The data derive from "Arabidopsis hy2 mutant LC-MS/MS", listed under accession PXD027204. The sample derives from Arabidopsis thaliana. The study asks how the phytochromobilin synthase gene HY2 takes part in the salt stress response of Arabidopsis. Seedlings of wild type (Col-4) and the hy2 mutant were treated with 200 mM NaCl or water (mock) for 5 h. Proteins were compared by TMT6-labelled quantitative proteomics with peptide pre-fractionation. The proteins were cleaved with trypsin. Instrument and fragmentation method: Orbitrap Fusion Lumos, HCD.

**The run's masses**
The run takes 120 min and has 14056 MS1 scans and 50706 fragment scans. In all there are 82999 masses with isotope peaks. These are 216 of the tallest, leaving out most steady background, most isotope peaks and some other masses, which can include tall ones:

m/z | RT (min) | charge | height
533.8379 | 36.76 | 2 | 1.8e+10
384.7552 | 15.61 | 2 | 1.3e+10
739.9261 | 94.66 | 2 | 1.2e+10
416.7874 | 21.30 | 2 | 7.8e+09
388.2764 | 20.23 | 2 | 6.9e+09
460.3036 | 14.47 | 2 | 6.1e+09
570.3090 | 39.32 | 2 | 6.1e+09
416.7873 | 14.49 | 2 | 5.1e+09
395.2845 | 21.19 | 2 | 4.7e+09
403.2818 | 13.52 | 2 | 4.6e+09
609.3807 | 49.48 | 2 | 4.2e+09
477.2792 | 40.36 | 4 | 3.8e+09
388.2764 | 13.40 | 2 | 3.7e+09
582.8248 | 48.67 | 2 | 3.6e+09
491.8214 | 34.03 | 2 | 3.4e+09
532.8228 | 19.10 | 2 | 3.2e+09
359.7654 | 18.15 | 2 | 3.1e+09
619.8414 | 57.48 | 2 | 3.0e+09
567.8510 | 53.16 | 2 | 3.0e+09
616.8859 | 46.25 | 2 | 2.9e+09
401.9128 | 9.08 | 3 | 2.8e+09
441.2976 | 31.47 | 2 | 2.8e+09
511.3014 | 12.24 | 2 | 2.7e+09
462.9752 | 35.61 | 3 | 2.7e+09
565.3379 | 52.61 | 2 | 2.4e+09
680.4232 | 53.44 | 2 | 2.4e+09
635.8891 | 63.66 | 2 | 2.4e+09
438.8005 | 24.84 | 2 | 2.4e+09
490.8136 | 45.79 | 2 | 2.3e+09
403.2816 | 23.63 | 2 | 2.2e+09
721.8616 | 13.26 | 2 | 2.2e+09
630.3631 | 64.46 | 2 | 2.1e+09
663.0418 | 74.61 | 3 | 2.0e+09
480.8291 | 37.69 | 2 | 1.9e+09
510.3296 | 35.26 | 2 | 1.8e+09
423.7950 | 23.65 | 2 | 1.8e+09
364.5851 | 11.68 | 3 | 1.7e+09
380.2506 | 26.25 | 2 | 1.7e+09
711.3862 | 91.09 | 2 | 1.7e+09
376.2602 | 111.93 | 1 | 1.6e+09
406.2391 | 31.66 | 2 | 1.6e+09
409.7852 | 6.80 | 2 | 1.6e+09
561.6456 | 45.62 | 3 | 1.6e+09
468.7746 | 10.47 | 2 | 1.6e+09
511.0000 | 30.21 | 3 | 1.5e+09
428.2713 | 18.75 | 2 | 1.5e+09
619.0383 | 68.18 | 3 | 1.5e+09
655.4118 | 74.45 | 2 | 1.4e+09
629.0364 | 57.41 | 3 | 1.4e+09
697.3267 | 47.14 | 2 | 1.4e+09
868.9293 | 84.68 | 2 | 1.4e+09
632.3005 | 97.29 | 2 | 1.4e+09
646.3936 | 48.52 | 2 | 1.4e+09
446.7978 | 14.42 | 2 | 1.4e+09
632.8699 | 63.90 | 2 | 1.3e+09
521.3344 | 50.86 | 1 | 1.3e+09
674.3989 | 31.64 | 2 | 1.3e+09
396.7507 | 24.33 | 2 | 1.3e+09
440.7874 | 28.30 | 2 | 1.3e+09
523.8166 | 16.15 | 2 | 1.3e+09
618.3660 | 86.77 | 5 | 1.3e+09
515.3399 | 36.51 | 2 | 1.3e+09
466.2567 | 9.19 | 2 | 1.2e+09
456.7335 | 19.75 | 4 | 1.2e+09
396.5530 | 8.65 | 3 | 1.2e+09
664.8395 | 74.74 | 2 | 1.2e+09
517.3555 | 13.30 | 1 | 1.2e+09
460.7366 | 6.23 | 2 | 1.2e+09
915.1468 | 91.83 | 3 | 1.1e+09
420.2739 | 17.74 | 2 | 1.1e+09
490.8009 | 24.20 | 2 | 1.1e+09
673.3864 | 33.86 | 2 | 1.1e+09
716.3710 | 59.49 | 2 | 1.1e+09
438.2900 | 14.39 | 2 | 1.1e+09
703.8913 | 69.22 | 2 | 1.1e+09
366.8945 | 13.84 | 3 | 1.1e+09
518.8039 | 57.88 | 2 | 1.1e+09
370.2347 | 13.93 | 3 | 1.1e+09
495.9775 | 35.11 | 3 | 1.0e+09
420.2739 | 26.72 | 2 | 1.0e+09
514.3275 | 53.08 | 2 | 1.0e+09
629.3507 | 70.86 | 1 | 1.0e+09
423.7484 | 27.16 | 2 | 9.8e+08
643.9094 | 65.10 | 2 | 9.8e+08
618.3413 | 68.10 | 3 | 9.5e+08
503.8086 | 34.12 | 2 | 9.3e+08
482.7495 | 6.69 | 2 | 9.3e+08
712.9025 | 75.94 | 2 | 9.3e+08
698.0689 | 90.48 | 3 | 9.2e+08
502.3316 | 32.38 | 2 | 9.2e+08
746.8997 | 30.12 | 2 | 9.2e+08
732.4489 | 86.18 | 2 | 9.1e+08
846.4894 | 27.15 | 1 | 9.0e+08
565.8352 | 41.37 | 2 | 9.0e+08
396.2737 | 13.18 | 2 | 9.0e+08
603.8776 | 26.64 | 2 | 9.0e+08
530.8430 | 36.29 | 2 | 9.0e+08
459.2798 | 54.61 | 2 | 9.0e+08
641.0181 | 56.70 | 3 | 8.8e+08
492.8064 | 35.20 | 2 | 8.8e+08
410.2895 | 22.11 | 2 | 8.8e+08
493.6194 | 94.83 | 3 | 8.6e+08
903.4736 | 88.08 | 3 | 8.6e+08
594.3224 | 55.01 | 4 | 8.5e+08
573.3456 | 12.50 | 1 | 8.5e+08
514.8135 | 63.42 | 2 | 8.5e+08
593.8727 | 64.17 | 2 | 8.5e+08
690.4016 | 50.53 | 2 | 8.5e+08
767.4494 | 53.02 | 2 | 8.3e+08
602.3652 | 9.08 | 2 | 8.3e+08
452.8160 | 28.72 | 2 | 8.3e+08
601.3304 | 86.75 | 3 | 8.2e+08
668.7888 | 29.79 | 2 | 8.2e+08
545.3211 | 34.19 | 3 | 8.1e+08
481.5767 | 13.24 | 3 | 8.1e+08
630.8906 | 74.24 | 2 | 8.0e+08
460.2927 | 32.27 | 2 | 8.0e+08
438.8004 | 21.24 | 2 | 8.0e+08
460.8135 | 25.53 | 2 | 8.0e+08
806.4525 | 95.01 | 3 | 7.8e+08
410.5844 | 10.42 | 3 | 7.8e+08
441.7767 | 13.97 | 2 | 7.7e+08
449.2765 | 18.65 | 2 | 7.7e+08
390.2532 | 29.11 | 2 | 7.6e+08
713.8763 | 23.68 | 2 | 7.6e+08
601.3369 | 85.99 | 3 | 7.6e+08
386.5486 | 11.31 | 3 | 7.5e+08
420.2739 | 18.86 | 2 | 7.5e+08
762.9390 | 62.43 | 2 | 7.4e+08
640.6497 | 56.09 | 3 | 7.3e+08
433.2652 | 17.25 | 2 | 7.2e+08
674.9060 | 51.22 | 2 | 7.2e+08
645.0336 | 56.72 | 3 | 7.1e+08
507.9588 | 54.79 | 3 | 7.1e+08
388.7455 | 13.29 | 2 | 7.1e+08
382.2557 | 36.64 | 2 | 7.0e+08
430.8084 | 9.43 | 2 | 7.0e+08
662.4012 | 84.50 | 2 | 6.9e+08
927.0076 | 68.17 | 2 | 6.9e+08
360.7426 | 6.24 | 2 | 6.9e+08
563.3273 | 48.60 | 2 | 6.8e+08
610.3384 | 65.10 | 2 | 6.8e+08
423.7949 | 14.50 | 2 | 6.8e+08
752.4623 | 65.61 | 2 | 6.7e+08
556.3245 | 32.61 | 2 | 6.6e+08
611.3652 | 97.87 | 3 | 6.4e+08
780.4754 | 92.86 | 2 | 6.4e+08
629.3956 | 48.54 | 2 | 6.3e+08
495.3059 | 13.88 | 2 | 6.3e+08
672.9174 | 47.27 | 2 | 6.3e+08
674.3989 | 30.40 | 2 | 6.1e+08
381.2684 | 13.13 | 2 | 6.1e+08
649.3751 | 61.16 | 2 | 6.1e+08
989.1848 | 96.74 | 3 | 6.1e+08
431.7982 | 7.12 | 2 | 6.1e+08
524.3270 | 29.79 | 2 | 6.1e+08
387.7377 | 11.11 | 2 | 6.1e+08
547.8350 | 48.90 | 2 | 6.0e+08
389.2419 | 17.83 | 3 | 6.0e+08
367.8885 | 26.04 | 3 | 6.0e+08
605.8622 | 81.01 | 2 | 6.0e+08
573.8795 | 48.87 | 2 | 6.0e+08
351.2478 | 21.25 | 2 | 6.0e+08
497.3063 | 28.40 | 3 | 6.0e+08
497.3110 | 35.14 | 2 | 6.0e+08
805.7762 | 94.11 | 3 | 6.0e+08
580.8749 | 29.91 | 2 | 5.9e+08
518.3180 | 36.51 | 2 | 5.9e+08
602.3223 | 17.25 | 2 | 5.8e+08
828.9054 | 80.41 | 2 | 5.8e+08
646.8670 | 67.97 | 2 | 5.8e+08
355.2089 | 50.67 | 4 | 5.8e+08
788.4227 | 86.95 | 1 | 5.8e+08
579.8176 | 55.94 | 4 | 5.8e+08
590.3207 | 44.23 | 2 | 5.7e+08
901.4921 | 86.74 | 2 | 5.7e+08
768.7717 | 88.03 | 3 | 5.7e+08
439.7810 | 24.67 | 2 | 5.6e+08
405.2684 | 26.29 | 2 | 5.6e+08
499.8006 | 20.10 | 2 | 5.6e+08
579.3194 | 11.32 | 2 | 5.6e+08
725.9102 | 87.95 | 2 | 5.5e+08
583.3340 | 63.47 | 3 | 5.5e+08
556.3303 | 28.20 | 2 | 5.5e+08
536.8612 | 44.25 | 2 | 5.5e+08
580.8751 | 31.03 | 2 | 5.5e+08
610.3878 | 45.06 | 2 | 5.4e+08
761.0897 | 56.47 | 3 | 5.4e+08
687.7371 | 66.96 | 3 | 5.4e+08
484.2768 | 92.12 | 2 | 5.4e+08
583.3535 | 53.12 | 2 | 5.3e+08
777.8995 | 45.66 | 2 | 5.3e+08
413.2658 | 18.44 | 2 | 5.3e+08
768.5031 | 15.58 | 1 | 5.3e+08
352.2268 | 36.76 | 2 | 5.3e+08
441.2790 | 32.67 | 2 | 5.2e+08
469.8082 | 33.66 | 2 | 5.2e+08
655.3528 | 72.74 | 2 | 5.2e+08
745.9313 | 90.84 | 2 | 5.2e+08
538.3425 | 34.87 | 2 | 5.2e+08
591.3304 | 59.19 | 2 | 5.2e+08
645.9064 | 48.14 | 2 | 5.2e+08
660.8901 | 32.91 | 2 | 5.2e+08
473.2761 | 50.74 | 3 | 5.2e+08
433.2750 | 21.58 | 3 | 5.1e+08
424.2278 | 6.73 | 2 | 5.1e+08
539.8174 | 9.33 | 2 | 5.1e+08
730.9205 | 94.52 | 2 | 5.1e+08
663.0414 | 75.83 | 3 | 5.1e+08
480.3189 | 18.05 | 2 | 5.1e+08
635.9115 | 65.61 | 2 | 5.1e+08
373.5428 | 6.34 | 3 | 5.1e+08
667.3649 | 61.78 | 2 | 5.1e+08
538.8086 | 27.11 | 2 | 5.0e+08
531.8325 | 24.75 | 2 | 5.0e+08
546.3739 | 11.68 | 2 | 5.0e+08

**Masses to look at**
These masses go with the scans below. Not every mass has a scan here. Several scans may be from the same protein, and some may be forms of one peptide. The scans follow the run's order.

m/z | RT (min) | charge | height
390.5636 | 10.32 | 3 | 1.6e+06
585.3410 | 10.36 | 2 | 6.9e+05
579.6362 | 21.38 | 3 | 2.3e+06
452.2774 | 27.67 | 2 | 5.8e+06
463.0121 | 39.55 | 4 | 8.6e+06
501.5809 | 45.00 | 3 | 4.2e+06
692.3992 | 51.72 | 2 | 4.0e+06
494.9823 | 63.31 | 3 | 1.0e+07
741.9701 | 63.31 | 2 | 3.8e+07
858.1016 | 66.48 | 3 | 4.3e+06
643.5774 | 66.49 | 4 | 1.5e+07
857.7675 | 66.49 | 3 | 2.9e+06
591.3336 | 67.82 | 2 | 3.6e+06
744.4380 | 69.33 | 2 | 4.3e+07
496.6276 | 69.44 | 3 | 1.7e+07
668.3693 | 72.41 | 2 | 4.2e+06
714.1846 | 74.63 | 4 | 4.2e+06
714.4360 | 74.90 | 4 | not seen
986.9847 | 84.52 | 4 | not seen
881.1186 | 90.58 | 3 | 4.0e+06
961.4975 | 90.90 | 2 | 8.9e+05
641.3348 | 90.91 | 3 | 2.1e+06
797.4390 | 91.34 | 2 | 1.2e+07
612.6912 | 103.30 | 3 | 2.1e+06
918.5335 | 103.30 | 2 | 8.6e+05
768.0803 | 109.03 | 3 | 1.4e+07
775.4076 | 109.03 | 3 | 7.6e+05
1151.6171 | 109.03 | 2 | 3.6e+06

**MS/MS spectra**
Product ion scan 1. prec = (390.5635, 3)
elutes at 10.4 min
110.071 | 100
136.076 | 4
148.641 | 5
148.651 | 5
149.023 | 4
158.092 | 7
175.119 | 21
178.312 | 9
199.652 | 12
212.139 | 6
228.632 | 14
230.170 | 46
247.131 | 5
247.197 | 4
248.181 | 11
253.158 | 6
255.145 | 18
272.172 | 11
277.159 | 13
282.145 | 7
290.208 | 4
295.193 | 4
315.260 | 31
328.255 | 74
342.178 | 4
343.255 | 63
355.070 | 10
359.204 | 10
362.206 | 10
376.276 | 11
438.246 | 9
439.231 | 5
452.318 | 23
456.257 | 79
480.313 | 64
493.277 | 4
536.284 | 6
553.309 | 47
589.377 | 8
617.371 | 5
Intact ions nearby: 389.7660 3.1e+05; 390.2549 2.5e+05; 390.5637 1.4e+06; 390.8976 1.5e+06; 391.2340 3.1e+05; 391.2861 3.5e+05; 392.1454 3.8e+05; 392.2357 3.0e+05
Labelled peaks:
ion	m/z
y1 +R	175.119
y2 +P	272.172
y3 +S	359.204
y4 +P	456.257
y4²⁺	228.632
y5 +P	553.309
y5²⁺	277.159
b1 +(tmt)-I	343.255
b2 +H	480.313
b3 +H	617.371
y1-NH3	158.092
y2-NH3	255.145
y3-NH3	342.178
y4-H2O	438.246
y4-NH3	439.231
y5-NH3	536.284
a1	315.260
a2	452.318
a3	589.377
internal PPS	282.145
H immonium	110.071
intact tag	230.170
Match: (tmt)-IHHPPSPR (prob. 99%)

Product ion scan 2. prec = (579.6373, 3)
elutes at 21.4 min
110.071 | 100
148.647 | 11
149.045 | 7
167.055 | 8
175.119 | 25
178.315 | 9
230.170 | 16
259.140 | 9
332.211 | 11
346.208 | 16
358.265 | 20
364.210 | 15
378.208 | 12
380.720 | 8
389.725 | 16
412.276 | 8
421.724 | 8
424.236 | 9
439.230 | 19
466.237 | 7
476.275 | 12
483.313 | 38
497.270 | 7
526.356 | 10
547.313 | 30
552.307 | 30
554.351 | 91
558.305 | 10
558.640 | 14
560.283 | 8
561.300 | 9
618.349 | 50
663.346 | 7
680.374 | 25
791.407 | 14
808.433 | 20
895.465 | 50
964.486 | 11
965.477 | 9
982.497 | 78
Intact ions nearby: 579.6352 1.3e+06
Labelled peaks:
ion	m/z
y1 +R	175.119
y3 +YT	439.230
y5 +QI	680.374
y6 +Q	808.433
y7 +S	895.465
y8 +S	982.497
y9²⁺ +H	560.283
b2 +(tmt)-M(ox)V	476.275
b3 +A	547.313
b4 +A	618.349
b5²⁺ +H	378.208
b6²⁺ +S	421.724
y2-NH3	259.140
y5-NH3	663.346
y6-NH3	791.407
y8-H2O	964.486
y8-NH3	965.477
b2-CH4SO	412.276
b3-CH4SO	483.313
b4-CH4SO	554.351
precursor-CH4SO³⁺	558.305
H immonium	110.071
intact tag	230.170
precursor-CH4SO³⁺ iso1	558.640
Match: (tmt)-M(ox)VAAHSSQQIYTR (prob. 98%)

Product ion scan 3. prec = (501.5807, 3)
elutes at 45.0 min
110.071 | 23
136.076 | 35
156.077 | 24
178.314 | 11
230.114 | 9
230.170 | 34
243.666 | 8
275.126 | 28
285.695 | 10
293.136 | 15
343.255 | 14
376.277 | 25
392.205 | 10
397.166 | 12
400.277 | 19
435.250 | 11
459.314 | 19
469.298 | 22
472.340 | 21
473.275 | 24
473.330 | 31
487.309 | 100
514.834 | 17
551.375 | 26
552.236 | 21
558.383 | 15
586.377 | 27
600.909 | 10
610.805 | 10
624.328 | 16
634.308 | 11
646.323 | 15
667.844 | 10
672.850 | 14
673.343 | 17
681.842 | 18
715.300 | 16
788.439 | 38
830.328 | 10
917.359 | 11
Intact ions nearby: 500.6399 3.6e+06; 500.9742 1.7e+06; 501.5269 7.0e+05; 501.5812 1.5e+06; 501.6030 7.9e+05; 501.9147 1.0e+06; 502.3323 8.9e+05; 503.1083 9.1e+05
Labelled peaks:
ion	m/z
y1 +H	156.077
y2 +H	293.136
y3 +V	392.205
y4 +C(cam)	552.236
y5 +Y	715.300
y6 +D	830.328
y7 +S	917.359
b1 +(tmt)-L	343.255
b2 +G	400.277
b3 +S	487.309
b4 +V	586.377
b6 +SD	788.439
y2-H2O	275.126
b3-H2O	469.298
a3	459.314
a4	558.383
internal C(cam)VH	397.166
H immonium	110.071
Y immonium	136.076
intact tag	230.170
Match: (tmt)-LGSVSDYC(cam)VHH (prob. 99%)

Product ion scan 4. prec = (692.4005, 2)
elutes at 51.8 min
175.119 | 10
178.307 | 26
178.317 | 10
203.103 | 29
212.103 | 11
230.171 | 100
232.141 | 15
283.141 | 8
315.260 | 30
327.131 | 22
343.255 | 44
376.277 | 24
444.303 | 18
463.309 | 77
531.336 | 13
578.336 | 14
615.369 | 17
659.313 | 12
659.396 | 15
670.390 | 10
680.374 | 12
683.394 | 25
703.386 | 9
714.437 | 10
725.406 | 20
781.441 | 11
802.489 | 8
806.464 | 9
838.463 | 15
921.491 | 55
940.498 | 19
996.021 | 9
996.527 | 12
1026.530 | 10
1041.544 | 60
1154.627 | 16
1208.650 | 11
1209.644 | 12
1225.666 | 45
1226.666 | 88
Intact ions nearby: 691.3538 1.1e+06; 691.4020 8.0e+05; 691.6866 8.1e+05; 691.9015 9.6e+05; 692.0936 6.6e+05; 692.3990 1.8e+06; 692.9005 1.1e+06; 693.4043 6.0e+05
Labelled peaks:
ion	m/z
y1 +K(tmt)	376.277
y2 +S	463.309
y3 +D	578.336
y4 +F	725.406
y6 +SQ	940.498
y7 +T	1041.544
b1 +(tmt)-I	343.255
b2 +T	444.303
b3 +S	531.336
b4 +Q	659.396
b5 +F	806.464
b6 +D	921.491
a1	315.260
precursor-H2O²⁺	683.394
intact tag	230.171
Match: (tmt)-ITSQFDSK(tmt) (prob. 99%)

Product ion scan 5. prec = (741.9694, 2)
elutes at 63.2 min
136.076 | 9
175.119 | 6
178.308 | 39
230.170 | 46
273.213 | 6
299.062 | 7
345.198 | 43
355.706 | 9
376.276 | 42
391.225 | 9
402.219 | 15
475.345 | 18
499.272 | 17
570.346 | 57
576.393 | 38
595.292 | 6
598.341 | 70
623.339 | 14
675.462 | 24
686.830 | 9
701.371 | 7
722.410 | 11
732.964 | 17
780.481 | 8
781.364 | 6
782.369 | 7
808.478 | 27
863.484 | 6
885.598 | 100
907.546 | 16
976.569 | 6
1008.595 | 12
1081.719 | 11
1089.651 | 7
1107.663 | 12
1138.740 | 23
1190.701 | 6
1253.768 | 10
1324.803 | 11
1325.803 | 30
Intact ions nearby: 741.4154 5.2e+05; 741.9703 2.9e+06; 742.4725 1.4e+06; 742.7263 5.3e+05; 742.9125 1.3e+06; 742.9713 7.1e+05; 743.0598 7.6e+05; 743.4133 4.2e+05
Labelled peaks:
ion	m/z
y1 +K(tmt)	376.276
y2 +V	475.345
y3 +T	576.393
y4 +V	675.462
y6 +PI	885.598
y8 +PV	1081.719
y9 +G	1138.740
b1 +(tmt)-D	345.198
b2 +G	402.219
b3 +P	499.272
b4 +V	598.341
b6 +PI	808.478
b7 +V	907.546
b8 +T	1008.595
b9 +V	1107.663
b9-H2O	1089.651
a4	570.346
a6	780.481
precursor-H2O²⁺	732.964
intact tag	230.170
Match: (tmt)-DGPVPIVTVK(tmt) (prob. 99%)

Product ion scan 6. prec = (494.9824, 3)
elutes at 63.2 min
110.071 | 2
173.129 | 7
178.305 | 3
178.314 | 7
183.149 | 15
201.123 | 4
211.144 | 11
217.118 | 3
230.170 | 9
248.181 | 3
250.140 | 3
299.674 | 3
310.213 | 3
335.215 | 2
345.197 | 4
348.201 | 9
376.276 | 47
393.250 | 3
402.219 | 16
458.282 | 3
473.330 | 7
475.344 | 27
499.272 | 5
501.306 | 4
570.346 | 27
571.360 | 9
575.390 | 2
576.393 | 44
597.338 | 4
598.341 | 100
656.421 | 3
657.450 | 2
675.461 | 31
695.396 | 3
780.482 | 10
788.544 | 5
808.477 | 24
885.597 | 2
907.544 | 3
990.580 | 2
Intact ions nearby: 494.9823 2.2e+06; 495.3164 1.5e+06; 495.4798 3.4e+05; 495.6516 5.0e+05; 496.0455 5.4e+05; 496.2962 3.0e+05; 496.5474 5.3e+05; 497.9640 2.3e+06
Same neutral mass as scan 5, in a different charge state and at about the same time. Recurring here: scan 5's b4, b6, b7, y1, y2, y3, y4 and y6.
Labelled peaks:
ion	m/z
y1 +K(tmt)	376.276
y2 +V	475.344
y3 +T	576.393
y4 +V	675.461
y5 +I	788.544
y6 +P	885.597
b1 +(tmt)-D	345.197
b2 +G	402.219
b3 +P	499.272
b4 +V	598.341
b5 +P	695.396
b6 +I	808.477
b7 +V	907.544
y4-H2O	657.450
b8-H2O	990.580
a4	570.346
a6	780.482
internal VT-CO	173.129
internal PI-CO	183.149
internal VT	201.123
internal PI	211.144
internal VPI	310.213
intact tag	230.170
Match: (tmt)-DGPVPIVTVK(tmt) (prob. 99%)

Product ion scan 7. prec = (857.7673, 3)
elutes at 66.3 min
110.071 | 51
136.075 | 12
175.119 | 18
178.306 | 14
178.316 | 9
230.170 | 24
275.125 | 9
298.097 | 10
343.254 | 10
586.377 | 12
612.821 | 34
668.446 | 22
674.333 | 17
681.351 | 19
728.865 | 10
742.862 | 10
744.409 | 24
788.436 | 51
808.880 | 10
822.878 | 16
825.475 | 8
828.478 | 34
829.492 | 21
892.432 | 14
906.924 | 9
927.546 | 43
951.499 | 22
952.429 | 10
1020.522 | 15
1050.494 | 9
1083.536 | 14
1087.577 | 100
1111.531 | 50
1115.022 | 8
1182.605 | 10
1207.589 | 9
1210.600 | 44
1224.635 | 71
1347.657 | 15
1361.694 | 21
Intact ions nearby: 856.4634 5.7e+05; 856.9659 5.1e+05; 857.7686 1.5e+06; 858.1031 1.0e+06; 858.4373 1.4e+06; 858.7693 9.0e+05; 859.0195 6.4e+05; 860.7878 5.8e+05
Against scan 3, the neutral mass is about 1068.56 Da heavier. Shared peaks include that scan's b1, b4 and b6. Shifted by that mass: that scan's y1 to 1224.635 (y10 here), y2 to 1361.694 (y11 here).
Labelled peaks:
ion	m/z
y1 +R	175.119
y6	668.446
y7 +C(cam)	828.478
y8 +V	927.546
y9 +C(cam)	1087.577
y10 +H	1224.635
y10²⁺	612.821
y11 +H	1361.694
y11²⁺	681.351
y14²⁺ +YC(cam)V	892.432
y19²⁺	1115.022
b1 +(tmt)-L	343.254
b4 +GSV	586.377
b6 +SD	788.436
b7 +Y	951.499
b8 +C(cam)	1111.531
b9 +V	1210.600
b10 +H	1347.657
b10²⁺	674.333
b11²⁺ +H	742.862
b12²⁺ +C(cam)	822.878
b14²⁺ +VC(cam)	952.429
b16²⁺ +PV	1050.494
a8	1083.536
a9	1182.605
internal HH	275.125
internal HC(cam)	298.097
H immonium	110.071
Y immonium	136.075
intact tag	230.170
Match: (tmt)-LGSVSDYC(cam)VHHC(cam)VC(cam)PVVVVR (prob. 99%)

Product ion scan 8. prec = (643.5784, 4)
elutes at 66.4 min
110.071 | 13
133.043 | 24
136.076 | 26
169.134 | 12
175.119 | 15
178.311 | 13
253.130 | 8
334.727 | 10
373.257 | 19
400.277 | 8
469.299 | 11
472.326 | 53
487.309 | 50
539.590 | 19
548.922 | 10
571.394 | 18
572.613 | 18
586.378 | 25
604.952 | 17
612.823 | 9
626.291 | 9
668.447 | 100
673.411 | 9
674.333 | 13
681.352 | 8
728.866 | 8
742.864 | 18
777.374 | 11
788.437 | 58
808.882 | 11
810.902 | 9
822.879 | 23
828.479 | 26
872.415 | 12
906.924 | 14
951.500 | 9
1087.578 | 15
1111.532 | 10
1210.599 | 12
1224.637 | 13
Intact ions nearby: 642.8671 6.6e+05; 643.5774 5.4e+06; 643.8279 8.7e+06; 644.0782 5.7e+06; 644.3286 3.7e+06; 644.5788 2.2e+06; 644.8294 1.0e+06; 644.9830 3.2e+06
The same neutral mass as scan 7, in a different charge state and at about the same time. Recurring here: that scan's b12²⁺, y1, y6, y7, y9, y10, y10²⁺ and y11²⁺.
Labelled peaks:
ion	m/z
y1 +R	175.119
y3 +VV	373.257
y4 +V	472.326
y5 +V	571.394
y6 +P	668.447
y6²⁺	334.727
y7 +C(cam)	828.479
y9 +C(cam)V	1087.578
y10 +H	1224.637
y10²⁺	612.823
y11²⁺ +H	681.352
y13²⁺ +C(cam)V	810.902
b2 +(tmt)-LG	400.277
b3 +S	487.309
b4 +V	586.378
b5 +S	673.411
b6 +D	788.437
b7 +Y	951.500
b8 +C(cam)	1111.532
b9 +V	1210.599
b10²⁺ +H	674.333
b11²⁺ +H	742.864
b12²⁺ +C(cam)	822.879
b12³⁺	548.922
b13²⁺ +V	872.415
b3-H2O	469.299
H immonium	110.071
C(cam) immonium	133.043
Y immonium	136.076
Match: (tmt)-LGSVSDYC(cam)VHHC(cam)VC(cam)PVVVVR (prob. 99%)

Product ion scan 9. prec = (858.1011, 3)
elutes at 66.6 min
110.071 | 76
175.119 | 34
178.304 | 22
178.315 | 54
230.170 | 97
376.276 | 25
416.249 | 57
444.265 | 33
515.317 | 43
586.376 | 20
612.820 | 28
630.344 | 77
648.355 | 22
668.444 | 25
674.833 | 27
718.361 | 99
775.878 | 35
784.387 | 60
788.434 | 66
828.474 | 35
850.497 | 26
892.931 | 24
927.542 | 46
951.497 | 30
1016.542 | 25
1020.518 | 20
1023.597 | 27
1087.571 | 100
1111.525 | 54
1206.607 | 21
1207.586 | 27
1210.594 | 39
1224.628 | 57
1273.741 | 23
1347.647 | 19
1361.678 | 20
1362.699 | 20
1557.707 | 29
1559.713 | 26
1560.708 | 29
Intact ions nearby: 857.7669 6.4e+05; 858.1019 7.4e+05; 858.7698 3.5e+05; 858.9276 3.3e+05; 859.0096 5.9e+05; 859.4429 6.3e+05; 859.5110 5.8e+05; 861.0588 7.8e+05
Labelled peaks:
ion	m/z
y1 +R	175.119
y6	668.444
y7 +C(cam)	828.474
y8 +V	927.542
y9 +C(cam)	1087.571
y10 +H	1224.628
y10²⁺	612.820
y11 +H	1361.678
b4	586.376
b6 +SD	788.434
b7 +Y	951.497
b8 +C(cam)	1111.525
b9 +V	1210.594
b10 +H	1347.647
H immonium	110.071
intact tag	230.170
Match: (tmt)-LGSVSDYC(cam)VHHC(cam)VC(cam)PVVVVR picked at isotope +1 (prob. 99%)

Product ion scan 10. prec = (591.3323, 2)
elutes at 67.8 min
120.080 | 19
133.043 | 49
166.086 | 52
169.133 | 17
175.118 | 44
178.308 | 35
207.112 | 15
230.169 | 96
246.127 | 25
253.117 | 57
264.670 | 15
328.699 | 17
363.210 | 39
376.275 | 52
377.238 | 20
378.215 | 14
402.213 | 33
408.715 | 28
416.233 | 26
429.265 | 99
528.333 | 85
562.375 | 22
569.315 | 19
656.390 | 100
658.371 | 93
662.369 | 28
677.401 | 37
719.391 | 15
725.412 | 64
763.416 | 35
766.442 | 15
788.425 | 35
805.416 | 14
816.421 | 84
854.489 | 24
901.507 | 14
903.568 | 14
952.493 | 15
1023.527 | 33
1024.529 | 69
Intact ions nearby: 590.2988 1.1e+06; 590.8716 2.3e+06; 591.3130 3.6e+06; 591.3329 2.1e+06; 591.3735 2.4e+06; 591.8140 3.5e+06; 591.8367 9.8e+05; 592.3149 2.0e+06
Labelled peaks:
ion	m/z
y1 +R	175.118
y7	805.416
b1 +(tmt)-F	377.238
b4 +VDA	662.369
b5 +T	763.416
y3-NH3	402.213
F immonium	120.080
intact tag	230.169
Match: (tmt)-FVDATPFR (prob. 70%)

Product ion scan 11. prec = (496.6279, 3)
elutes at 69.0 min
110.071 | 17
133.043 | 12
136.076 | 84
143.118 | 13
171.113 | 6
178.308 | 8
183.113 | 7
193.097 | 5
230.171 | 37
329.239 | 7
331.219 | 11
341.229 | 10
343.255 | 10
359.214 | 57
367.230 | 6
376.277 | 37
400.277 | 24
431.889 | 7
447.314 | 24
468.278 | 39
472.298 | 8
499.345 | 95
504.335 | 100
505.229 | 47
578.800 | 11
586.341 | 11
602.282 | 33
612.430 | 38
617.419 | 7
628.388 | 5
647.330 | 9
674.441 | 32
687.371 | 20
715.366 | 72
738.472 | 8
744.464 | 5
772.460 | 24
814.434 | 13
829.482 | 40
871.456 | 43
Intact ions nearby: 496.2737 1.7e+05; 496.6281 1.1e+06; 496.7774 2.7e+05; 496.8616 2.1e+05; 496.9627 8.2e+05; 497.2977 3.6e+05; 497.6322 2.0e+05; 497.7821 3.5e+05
Labelled peaks:
ion	m/z
y1 +K(tmt)	376.277
y2 +A	447.314
y3 +G	504.335
y4 +L	617.419
y5 +G	674.441
b2 +(tmt)-C(cam)D	505.229
b3 +P	602.282
b4 +L	715.366
b5 +V	814.434
b6 +G	871.456
a4	687.371
C(cam) immonium	133.043
intact tag	230.171
Match: (tmt)-C(cam)DPLVGLGAK(tmt) (prob. 99%)

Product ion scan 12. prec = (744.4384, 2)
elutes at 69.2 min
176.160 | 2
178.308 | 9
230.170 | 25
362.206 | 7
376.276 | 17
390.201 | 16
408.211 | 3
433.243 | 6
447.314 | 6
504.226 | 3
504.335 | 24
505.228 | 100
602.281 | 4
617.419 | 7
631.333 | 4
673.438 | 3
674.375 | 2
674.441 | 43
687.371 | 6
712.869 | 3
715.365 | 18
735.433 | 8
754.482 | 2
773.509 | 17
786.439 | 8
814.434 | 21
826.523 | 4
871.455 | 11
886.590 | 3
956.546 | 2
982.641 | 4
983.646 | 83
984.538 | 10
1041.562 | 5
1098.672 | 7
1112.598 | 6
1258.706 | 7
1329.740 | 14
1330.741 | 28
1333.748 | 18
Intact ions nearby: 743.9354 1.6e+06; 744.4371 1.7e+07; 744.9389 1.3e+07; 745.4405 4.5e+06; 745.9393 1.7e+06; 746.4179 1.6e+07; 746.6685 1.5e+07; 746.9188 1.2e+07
The same neutral mass as scan 11, at another charge and at about the same time. Shared peaks include that scan's b4, b5, b6, y1, y2, y3, y4 and y5.
Labelled peaks:
ion	m/z
y1 +K(tmt)	376.276
y2 +A	447.314
y3 +G	504.335
y4 +L	617.419
y5 +G	674.441
y6 +V	773.509
y7 +L	886.590
y8 +P	983.646
y9 +D	1098.672
b1 +(tmt)-C(cam)	390.201
b2 +D	505.228
b3 +P	602.281
b4 +L	715.365
b5 +V	814.434
b6 +G	871.455
b7 +L	984.538
b8 +G	1041.562
b9 +A	1112.598
a1	362.206
a4	687.371
a5	786.439
a7	956.546
precursor-H2O²⁺	735.433
intact tag	230.170
Match: (tmt)-C(cam)DPLVGLGAK(tmt) (prob. 99%)

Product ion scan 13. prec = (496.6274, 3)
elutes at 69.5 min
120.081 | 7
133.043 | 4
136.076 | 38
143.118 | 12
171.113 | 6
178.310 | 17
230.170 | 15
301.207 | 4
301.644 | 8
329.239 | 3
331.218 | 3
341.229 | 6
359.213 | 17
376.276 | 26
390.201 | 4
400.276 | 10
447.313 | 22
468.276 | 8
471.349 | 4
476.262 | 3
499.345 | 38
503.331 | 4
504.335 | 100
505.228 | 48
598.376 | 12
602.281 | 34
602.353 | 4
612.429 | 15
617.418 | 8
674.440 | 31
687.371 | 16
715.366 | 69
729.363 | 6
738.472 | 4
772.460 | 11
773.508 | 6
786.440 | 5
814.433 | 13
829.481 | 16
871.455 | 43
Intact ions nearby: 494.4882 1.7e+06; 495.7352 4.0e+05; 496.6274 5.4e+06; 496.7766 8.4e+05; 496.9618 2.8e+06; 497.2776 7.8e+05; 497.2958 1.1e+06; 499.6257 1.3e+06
The same precursor as scan 11. The peaks in common include scan 11's b4, b5, b6, y1, y2, y3, y4 and y5.
Labelled peaks:
ion	m/z
y1 +K(tmt)	376.276
y2 +A	447.313
y3 +G	504.335
y4 +L	617.418
y5 +G	674.440
y6 +V	773.508
b1 +(tmt)-C(cam)	390.201
b2 +D	505.228
b3 +P	602.281
b4 +L	715.366
b5 +V	814.433
b6 +G	871.455
a4	687.371
a5	786.440
internal GL-CO	143.118
internal GL	171.113
C(cam) immonium	133.043
intact tag	230.170
Match: (tmt)-C(cam)DPLVGLGAK(tmt) (prob. 99%)

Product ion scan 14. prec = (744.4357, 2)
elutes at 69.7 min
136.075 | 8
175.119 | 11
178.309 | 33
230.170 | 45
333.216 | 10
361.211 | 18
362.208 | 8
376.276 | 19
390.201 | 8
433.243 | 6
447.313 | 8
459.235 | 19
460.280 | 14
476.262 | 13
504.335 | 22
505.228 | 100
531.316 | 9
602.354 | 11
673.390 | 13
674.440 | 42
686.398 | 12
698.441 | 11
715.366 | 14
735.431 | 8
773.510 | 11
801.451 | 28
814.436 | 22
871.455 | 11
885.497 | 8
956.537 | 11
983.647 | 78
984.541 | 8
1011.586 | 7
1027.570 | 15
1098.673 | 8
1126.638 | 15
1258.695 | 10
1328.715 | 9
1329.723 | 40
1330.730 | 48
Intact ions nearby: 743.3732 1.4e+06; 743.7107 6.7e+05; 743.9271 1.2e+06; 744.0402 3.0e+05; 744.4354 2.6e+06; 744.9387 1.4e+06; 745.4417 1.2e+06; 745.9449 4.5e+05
The same neutral mass as scan 13, in a different charge state and at about the same time. The peaks in common include that scan's b4, b5, b6, y1, y2, y3, y5 and y6.
Labelled peaks:
ion	m/z
y1 +K(tmt)	376.276
y2 +A	447.313
y3 +G	504.335
y5 +GL	674.440
y6 +V	773.510
y8 +PL	983.647
y9 +D	1098.673
b1 +(tmt)-C(cam)	390.201
b2 +D	505.228
b4 +PL	715.366
b5 +V	814.436
b6 +G	871.455
b7 +L	984.541
a1	362.208
precursor-H2O²⁺	735.431
intact tag	230.170
Match: (tmt)-C(cam)DPLVGLGAK(tmt) (prob. 99%)
Probably mixed in: (tmt)-MVAAAQPIPGFR, charge 2, m/z 743.92; its peaks: y1 175.119, b2 460.280, y4 476.262, b3 531.316, b4 602.354, b5 673.390, y6 686.398, b6 801.451, y8 885.497, y9 956.537, b8 1011.586, y10 1027.570, y11 1126.638

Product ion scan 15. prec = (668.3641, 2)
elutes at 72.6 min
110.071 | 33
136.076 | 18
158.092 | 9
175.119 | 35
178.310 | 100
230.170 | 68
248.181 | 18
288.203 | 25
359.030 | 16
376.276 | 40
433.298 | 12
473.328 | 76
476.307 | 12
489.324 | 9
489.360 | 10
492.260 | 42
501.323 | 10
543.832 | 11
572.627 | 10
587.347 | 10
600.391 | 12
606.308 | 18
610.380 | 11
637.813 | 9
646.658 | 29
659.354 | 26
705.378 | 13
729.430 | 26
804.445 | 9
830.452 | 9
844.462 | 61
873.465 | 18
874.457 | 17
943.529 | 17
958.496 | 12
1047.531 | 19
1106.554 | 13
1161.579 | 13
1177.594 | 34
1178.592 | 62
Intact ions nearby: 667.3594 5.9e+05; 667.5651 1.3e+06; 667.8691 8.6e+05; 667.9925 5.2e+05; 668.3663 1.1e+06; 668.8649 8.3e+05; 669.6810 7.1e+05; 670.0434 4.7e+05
Labelled peaks:
ion	m/z
y1 +R	175.119
y4 +VMS	492.260
b3 +(tmt)-GTL	501.323
b4 +V	600.391
b5 +E	729.430
b6 +D	844.462
b7 +V	943.529
y1-NH3	158.092
a3	473.328
precursor-H2O²⁺	659.354
intact tag	230.170
Match: (tmt)-GTLVEDVMSR (prob. 98%)
Probably mixed in: (tmt)-FNDVVNEIR, charge 2, m/z 667.87; its peaks: y2 288.203, b3 606.308, b4 705.378, b5 804.445, y8 958.496, b7 1047.531

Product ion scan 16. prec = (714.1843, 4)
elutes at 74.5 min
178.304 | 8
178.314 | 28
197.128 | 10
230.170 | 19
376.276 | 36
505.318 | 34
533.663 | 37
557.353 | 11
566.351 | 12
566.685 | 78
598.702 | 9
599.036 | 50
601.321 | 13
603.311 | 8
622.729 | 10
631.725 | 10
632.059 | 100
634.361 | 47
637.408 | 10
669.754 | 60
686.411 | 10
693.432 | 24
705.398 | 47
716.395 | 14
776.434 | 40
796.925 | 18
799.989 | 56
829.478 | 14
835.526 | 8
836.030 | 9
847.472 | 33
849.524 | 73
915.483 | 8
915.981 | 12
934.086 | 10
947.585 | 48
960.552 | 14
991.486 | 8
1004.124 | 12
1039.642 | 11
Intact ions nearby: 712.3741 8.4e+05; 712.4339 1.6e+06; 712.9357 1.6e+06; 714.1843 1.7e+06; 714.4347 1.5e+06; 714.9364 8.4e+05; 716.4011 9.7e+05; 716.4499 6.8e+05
Labelled peaks:
ion	m/z
y1 +K(tmt)	376.276
y2 +E	505.318
y3 +E	634.361
y4 +A	705.398
y5 +A	776.434
y6 +A	847.472
y7 +L	960.552
b5²⁺	637.408
b8²⁺ +PVE	799.989
b8³⁺	533.663
b9²⁺ +V	849.524
b9³⁺	566.685
b10³⁺ +P	599.036
b11²⁺ +V	947.585
b11³⁺	632.059
b12²⁺ +L	1004.124
b12³⁺	669.754
b13²⁺ +A	1039.642
b13³⁺	693.432
internal PV	197.128
intact tag	230.170
Match: (tmt)-K(tmt)EEAK(tmt)PVEVPVLAAAEEK(tmt) (prob. 99%)

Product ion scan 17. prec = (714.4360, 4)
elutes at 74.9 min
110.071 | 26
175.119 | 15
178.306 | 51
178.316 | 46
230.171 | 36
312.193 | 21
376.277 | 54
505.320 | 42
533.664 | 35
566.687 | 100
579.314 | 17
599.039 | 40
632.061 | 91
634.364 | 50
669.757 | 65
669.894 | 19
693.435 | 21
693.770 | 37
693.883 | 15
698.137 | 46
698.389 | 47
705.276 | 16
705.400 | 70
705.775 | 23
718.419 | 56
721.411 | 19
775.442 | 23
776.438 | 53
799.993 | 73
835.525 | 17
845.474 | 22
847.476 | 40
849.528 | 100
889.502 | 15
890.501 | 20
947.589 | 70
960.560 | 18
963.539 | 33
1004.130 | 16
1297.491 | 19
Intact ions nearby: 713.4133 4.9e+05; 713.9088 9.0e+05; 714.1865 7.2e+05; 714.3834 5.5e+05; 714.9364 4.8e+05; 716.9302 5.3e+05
Labelled peaks:
ion	m/z
y1 +K(tmt)	376.277
y2 +E	505.320
y3 +E	634.364
y4 +A	705.400
y5 +A	776.438
y6 +A	847.476
y7 +L	960.560
b8²⁺	799.993
b8³⁺	533.664
b9²⁺ +V	849.528
b9³⁺	566.687
b10³⁺ +P	599.039
b11²⁺ +V	947.589
b11³⁺	632.061
b12²⁺ +L	1004.130
b12³⁺	669.757
b13³⁺ +A	693.435
intact tag	230.171
b13³⁺ iso1	693.770
Match: (tmt)-K(tmt)EEAK(tmt)PVEVPVLAAAEEK(tmt) picked at isotope +1 (prob. 99%)

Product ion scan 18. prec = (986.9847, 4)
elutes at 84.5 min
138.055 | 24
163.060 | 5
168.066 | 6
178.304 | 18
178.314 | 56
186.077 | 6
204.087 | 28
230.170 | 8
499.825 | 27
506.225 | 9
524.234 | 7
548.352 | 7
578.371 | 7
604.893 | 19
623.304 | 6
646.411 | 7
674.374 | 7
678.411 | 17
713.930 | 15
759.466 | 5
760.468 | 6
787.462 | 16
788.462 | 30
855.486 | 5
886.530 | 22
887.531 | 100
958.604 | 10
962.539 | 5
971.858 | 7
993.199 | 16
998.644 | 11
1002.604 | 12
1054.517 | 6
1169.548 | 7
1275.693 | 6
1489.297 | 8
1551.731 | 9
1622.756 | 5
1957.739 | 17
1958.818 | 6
Labelled peaks: nothing assigned
Match: unassigned

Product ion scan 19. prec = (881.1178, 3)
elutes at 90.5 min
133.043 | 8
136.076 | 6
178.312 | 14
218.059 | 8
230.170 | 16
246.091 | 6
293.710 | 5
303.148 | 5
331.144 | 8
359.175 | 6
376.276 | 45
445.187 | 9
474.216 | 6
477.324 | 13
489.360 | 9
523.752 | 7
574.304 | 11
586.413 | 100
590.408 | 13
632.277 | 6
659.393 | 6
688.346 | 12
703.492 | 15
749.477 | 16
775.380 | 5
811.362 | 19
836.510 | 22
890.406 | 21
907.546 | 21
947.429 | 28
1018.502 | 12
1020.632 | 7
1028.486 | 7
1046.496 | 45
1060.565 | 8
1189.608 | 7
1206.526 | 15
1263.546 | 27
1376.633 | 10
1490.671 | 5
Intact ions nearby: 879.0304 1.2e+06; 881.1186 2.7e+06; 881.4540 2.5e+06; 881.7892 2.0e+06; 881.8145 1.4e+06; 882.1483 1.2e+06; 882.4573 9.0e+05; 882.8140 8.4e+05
Labelled peaks:
ion	m/z
y1 +K(tmt)	376.276
y2 +I	489.360
y3 +P	586.413
y3²⁺	293.710
y4 +Y	749.477
y5 +S	836.510
y6 +A	907.546
y7 +L	1020.632
b3 +(tmt)-NTE	574.304
b4 +N	688.346
b5 +S	775.380
b6 +D	890.406
b7 +G	947.429
b8 +V	1046.496
b9 +C(cam)	1206.526
b10 +G	1263.546
b11 +I	1376.633
b12 +N	1490.671
b8-H2O	1028.486
a8	1018.502
internal C(cam)G	218.059
internal NM	246.091
internal C(cam)GI	331.144
internal INM	359.175
internal C(cam)GIN	445.187
C(cam) immonium	133.043
Y immonium	136.076
intact tag	230.170
Match: (tmt)-NTENSDGVC(cam)GINMLASYPIK(tmt) (prob. 99%)

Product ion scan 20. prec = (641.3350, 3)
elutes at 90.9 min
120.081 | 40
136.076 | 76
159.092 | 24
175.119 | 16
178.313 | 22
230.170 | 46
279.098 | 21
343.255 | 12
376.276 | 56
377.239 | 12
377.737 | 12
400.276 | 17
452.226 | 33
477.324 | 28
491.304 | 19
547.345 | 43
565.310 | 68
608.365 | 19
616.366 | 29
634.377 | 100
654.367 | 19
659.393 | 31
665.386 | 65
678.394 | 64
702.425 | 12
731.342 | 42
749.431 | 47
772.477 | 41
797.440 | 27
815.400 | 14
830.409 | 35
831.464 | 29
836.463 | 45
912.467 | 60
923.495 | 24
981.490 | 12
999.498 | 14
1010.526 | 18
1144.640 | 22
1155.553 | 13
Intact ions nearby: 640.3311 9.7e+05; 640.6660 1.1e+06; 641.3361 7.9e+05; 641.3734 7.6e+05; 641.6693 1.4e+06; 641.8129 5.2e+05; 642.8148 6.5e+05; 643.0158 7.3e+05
Labelled peaks:
ion	m/z
y1 +R	175.119
y3 +NY	452.226
y4 +L	565.310
y5 +L	678.394
y6 +A	749.431
y7 +S	836.463
y8 +S	923.495
y9 +S	1010.526
b1 +(tmt)-I	343.255
b2 +G	400.276
b3 +F	547.345
b4 +S	634.377
b5 +Y	797.440
b6 +D	912.467
b7 +S	999.498
b4-H2O	616.366
b7-H2O	981.490
b9-H2O	1155.553
internal YD	279.098
F immonium	120.081
Y immonium	136.076
intact tag	230.170
Match: (tmt)-IGFSYDSSSALLNYR (prob. 99%)

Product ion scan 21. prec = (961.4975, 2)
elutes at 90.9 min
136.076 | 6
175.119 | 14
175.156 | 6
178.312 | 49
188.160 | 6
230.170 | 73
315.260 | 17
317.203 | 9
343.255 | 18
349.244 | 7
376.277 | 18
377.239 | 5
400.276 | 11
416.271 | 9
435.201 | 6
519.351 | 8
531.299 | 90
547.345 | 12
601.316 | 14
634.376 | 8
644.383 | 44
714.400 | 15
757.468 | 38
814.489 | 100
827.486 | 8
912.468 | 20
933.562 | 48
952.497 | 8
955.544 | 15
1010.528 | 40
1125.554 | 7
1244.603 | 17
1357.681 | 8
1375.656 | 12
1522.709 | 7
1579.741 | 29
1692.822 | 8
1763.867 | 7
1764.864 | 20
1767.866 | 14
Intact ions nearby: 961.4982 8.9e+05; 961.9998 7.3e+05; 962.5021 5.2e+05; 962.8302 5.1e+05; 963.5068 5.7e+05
The same neutral mass as scan 20, in a different charge state and at about the same time. Shared peaks include scan 20's b1, b2, b3, b4, b6, y1 and y9.
Labelled peaks:
ion	m/z
y1 +R	175.119
y9	1010.528
y10 +D	1125.554
y12 +SY	1375.656
y13 +F	1522.709
y14 +G	1579.741
b1 +(tmt)-I	343.255
b2 +G	400.276
b3 +F	547.345
b4 +S	634.376
b6 +YD	912.468
b10	1244.603
b11 +L	1357.681
y3-NH3	435.201
a1	315.260
a3	519.351
precursor-H2O²⁺	952.497
Y immonium	136.076
intact tag	230.170
Match: (tmt)-IGFSYDSSSALLNYR (prob. 99%)

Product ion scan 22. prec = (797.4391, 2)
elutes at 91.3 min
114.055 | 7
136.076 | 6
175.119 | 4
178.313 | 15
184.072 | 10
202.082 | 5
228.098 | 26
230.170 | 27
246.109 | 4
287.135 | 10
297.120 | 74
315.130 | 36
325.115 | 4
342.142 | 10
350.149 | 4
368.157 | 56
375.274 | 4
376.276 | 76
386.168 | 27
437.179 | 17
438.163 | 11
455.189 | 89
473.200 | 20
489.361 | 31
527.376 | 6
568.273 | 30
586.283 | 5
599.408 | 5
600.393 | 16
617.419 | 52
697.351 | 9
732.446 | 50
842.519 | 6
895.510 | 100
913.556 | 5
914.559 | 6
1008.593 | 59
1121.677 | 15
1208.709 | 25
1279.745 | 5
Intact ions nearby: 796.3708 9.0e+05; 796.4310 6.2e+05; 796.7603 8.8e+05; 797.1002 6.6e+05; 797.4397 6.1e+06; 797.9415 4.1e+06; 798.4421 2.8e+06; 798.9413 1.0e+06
Labelled peaks:
ion	m/z
y1 +K(tmt)	376.276
y2 +L	489.361
y3 +Q	617.419
y4 +D	732.446
y5 +Y	895.510
y6 +L	1008.593
y7 +L	1121.677
y8 +S	1208.709
y9 +A	1279.745
b1 +(ac)-A	114.055
b2 +N	228.098
b3 +S	315.130
b4 +A	386.168
b5 +S	473.200
b6 +L	586.283
y3-H2O	599.408
y3-NH3	600.393
b3-H2O	297.120
b4-H2O	368.157
b5-H2O	455.189
b6-H2O	568.273
a3	287.135
internal NS-H2O	184.072
internal NS	202.082
internal SAS	246.109
Y immonium	136.076
intact tag	230.170
Match: (ac)-ANSASLLYDQLK(tmt) (prob. 99%)

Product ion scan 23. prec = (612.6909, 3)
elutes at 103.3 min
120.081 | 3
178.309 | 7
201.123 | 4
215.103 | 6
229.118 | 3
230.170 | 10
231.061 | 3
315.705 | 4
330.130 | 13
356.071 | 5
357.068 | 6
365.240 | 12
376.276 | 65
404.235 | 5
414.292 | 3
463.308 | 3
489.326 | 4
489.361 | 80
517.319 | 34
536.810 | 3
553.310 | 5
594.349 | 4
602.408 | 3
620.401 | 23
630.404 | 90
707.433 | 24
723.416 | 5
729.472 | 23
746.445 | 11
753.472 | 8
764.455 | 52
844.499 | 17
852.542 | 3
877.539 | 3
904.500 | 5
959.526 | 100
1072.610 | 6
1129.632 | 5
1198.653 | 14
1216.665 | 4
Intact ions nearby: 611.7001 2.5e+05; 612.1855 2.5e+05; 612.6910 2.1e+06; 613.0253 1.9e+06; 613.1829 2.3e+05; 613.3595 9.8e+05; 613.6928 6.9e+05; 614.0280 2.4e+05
Labelled peaks:
ion	m/z
y1 +K(tmt)	376.276
y2 +L	489.361
y3 +M	620.401
y4 +S	707.433
y5 +G	764.455
y6 +L	877.539
b2 +(tmt)-SS	404.235
b3 +L	517.319
b4 +L	630.404
b5 +V	729.472
b6 +D	844.499
b7 +D	959.526
b8 +L	1072.610
b9 +G	1129.632
b10 +S	1216.665
y5-H2O	746.445
b10-H2O	1198.653
a3	489.326
a4	602.408
internal SL	201.123
internal VD	215.103
internal DL	229.118
internal DD	231.061
internal VDD	330.130
intact tag	230.170
Match: (tmt)-SSLLVDDLGSMLK(tmt) (prob. 99%)

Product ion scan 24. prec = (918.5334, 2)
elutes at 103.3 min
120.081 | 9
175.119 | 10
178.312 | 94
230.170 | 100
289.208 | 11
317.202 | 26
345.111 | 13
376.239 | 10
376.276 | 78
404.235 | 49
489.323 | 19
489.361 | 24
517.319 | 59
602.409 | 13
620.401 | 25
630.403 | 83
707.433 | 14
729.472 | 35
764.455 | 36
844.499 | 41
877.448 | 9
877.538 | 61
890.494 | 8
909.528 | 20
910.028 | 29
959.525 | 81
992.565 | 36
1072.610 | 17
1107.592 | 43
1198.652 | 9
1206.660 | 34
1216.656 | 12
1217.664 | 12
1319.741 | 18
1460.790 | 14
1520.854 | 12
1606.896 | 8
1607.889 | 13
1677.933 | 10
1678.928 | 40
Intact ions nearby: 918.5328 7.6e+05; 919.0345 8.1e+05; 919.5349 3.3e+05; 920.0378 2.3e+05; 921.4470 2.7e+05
Same neutral mass as scan 23, at another charge and at about the same time. The peaks in common include scan 23's b8, b10, y1, y2, y3, y4, y5 and y6.
Labelled peaks:
ion	m/z
y1 +K(tmt)	376.276
y2 +L	489.361
y3 +M	620.401
y4 +S	707.433
y5 +G	764.455
y6 +L	877.538
y7 +D	992.565
y8 +D	1107.592
y9 +V	1206.660
y10 +L	1319.741
b1 +(tmt)-S	317.202
b2 +S	404.235
b3 +L	517.319
b4 +L	630.403
b5 +V	729.472
b6 +D	844.499
b7 +D	959.525
b8 +L	1072.610
b10 +GS	1216.656
b12 +ML	1460.790
b10-H2O	1198.652
a1	289.208
a2	376.239
a3	489.323
a4	602.409
precursor-H2O²⁺	909.528
intact tag	230.170
precursor-H2O²⁺ iso1	910.028
b10 iso1	1217.664
Match: (tmt)-SSLLVDDLGSMLK(tmt) (prob. 99%)

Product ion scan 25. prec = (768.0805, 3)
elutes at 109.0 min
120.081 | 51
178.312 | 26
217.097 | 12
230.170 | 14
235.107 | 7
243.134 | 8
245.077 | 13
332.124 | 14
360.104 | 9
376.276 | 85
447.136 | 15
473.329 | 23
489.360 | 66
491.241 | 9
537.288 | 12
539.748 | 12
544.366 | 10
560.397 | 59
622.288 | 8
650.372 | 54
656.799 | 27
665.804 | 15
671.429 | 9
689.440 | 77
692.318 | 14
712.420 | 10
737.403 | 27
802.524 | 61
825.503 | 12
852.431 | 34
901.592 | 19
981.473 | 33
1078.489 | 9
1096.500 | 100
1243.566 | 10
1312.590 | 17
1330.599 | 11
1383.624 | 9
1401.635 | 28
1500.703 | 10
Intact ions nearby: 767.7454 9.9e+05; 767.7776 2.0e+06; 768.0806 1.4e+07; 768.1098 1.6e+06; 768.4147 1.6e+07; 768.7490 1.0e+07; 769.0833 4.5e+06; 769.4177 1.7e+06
Labelled peaks:
ion	m/z
y1 +K(tmt)	376.276
y2 +L	489.360
y3 +A	560.397
y4 +E	689.440
y5 +I	802.524
y6 +V	901.592
b3 +(tmt)-SYG	537.288
b4 +L	650.372
b5 +S	737.403
b6 +D	852.431
b7 +E	981.473
b8 +D	1096.500
b9 +F	1243.566
b10 +S	1330.599
b11 +A	1401.635
b12 +V	1500.703
y4-H2O	671.429
b8-H2O	1078.489
b10-H2O	1312.590
b11-H2O	1383.624
internal FS-H2O	217.097
internal FS	235.107
internal IE	243.134
internal DE	245.077
internal DED	360.104
internal SDED	447.136
F immonium	120.081
intact tag	230.170
Match: (tmt)-SYGLSDEDFSAVIEALK(tmt) (prob. 99%)

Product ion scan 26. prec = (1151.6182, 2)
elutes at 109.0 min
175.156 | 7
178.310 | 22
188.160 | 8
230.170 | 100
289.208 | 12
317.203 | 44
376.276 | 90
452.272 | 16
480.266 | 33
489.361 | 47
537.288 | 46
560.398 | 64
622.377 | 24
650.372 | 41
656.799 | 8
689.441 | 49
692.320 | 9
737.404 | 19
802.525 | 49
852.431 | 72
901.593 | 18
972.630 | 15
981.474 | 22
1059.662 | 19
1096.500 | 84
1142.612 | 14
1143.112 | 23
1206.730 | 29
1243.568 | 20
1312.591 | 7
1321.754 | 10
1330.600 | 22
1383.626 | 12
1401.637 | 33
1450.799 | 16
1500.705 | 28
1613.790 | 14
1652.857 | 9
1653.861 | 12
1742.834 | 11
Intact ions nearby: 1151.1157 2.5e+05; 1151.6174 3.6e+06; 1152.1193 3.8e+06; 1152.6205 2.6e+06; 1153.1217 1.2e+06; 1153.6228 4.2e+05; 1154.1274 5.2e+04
Same neutral mass as scan 25, in a different charge state and at about the same time. Recurring here: that scan's b11, b12, y1, y2, y3, y4, y5 and y6.
Labelled peaks:
ion	m/z
y1 +K(tmt)	376.276
y2 +L	489.361
y3 +A	560.398
y4 +E	689.441
y5 +I	802.525
y6 +V	901.593
y7 +A	972.630
y8 +S	1059.662
y9 +F	1206.730
y10 +D	1321.754
y11 +E	1450.799
y13 +SD	1652.857
b1 +(tmt)-S	317.203
b2 +Y	480.266
b3 +G	537.288
b4 +L	650.372
b5 +S	737.404
b6 +D	852.431
b7 +E	981.474
b8 +D	1096.500
b9 +F	1243.568
b10 +S	1330.600
b11 +A	1401.637
b12 +V	1500.705
b13 +I	1613.790
b14 +E	1742.834
b10-H2O	1312.591
b11-H2O	1383.626
a1	289.208
a2	452.272
a4	622.377
precursor-H2O²⁺	1142.612
precursor-NH3²⁺	1143.112
intact tag	230.170
y13 iso1	1653.861
Match: (tmt)-SYGLSDEDFSAVIEALK(tmt) (prob. 99%)

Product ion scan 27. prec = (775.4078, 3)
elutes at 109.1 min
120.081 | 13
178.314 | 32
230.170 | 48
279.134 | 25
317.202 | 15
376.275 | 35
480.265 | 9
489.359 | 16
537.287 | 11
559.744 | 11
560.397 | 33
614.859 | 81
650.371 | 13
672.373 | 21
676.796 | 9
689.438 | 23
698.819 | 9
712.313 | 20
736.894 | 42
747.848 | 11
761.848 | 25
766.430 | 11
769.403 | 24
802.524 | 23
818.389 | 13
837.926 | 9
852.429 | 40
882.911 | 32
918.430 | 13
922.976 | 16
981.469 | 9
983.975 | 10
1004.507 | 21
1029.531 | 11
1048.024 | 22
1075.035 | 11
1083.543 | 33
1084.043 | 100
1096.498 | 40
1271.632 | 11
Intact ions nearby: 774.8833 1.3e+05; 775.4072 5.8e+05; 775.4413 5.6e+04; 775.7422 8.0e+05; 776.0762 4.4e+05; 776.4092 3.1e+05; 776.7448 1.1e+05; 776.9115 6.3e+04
Labelled peaks: nothing assigned
Match: not identified

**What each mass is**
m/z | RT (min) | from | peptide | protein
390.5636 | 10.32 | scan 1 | (tmt)-IHHPPSPR | PHOS32
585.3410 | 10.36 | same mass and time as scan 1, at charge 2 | (tmt)-IHHPPSPR | PHOS32
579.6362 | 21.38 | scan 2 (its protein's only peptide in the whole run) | (tmt)-M(ox)VAAHSSQQIYTR | RPS25E (rests on one peptide)
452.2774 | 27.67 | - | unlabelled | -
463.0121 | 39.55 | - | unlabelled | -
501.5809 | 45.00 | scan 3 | (tmt)-LGSVSDYC(cam)VHH | PHOS32 (or a close relative)
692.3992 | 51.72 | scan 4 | (tmt)-ITSQFDSK(tmt) | NRPA2
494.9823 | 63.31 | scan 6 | (tmt)-DGPVPIVTVK(tmt) | PHOS32
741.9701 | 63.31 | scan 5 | (tmt)-DGPVPIVTVK(tmt) | PHOS32
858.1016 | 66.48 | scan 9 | (tmt)-LGSVSDYC(cam)VHHC(cam)VC(cam)PVVVVR picked at isotope +1 | PHOS32 (or a close relative)
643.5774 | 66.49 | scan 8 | (tmt)-LGSVSDYC(cam)VHHC(cam)VC(cam)PVVVVR | PHOS32 (or a close relative)
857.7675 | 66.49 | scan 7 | (tmt)-LGSVSDYC(cam)VHHC(cam)VC(cam)PVVVVR | PHOS32 (or a close relative)
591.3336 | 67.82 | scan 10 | (tmt)-FVDATPFR (uncertain) | NRPA2, if the peptide is right
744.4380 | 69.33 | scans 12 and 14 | (tmt)-C(cam)DPLVGLGAK(tmt) | GLYR2
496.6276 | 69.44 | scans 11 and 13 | (tmt)-C(cam)DPLVGLGAK(tmt) | GLYR2
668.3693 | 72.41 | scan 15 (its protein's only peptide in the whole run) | (tmt)-GTLVEDVMSR | ZFYVE26-like TPR repeats domain-containing protein (A0A5S9X165) (rests on one peptide)
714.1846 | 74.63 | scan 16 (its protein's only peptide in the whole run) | (tmt)-K(tmt)EEAK(tmt)PVEVPVLAAAEEK(tmt) | PCAP2 (rests on one peptide)
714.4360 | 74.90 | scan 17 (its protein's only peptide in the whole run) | (tmt)-K(tmt)EEAK(tmt)PVEVPVLAAAEEK(tmt) picked at isotope +1 | PCAP2 (rests on one peptide)
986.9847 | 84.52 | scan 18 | unlabelled | -
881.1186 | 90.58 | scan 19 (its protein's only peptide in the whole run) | (tmt)-NTENSDGVC(cam)GINMLASYPIK(tmt) | XBCP3 (rests on one peptide)
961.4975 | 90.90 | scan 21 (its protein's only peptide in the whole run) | (tmt)-IGFSYDSSSALLNYR | Late embryogenesis abundant protein LEA-2 subgroup domain-containing protein (Q8LE22) (rests on one peptide)
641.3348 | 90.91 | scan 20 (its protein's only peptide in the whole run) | (tmt)-IGFSYDSSSALLNYR | Late embryogenesis abundant protein LEA-2 subgroup domain-containing protein (Q8LE22) (rests on one peptide)
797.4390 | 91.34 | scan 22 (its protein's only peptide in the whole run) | (ac)-ANSASLLYDQLK(tmt) | KDSA2 (rests on one peptide)
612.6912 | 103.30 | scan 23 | (tmt)-SSLLVDDLGSMLK(tmt) | NRPA2
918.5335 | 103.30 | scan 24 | (tmt)-SSLLVDDLGSMLK(tmt) | NRPA2
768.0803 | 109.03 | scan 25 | (tmt)-SYGLSDEDFSAVIEALK(tmt) | GLYR2
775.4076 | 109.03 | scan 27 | unlabelled | -
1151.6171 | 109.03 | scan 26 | (tmt)-SYGLSDEDFSAVIEALK(tmt) | GLYR2

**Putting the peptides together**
- Scans 1, 3, 5, 6, 7, 8 and 9: 4 peptides of Universal stress protein PHOS32 (PHOS32, Q8VYN9). These scans cover residues 16-23, 184-203 and 209-218 of its 242 residues. 2 of the peptides could also come from a close relative.
- Scans 4, 23 and 24: 2 peptides of DNA-directed RNA polymerase I subunit 2 (NRPA2, F4I366). These scans cover residues 522-529 and 982-994 of its 1178 residues. Scan 10 may belong here too.
- Scans 11, 12, 13, 14, 25 and 26: 2 peptides of Glyoxylate/succinic semialdehyde reductase 2, chloroplastic (GLYR2, F4I907). These scans cover residues 102-111 and 335-351 of its 358 residues.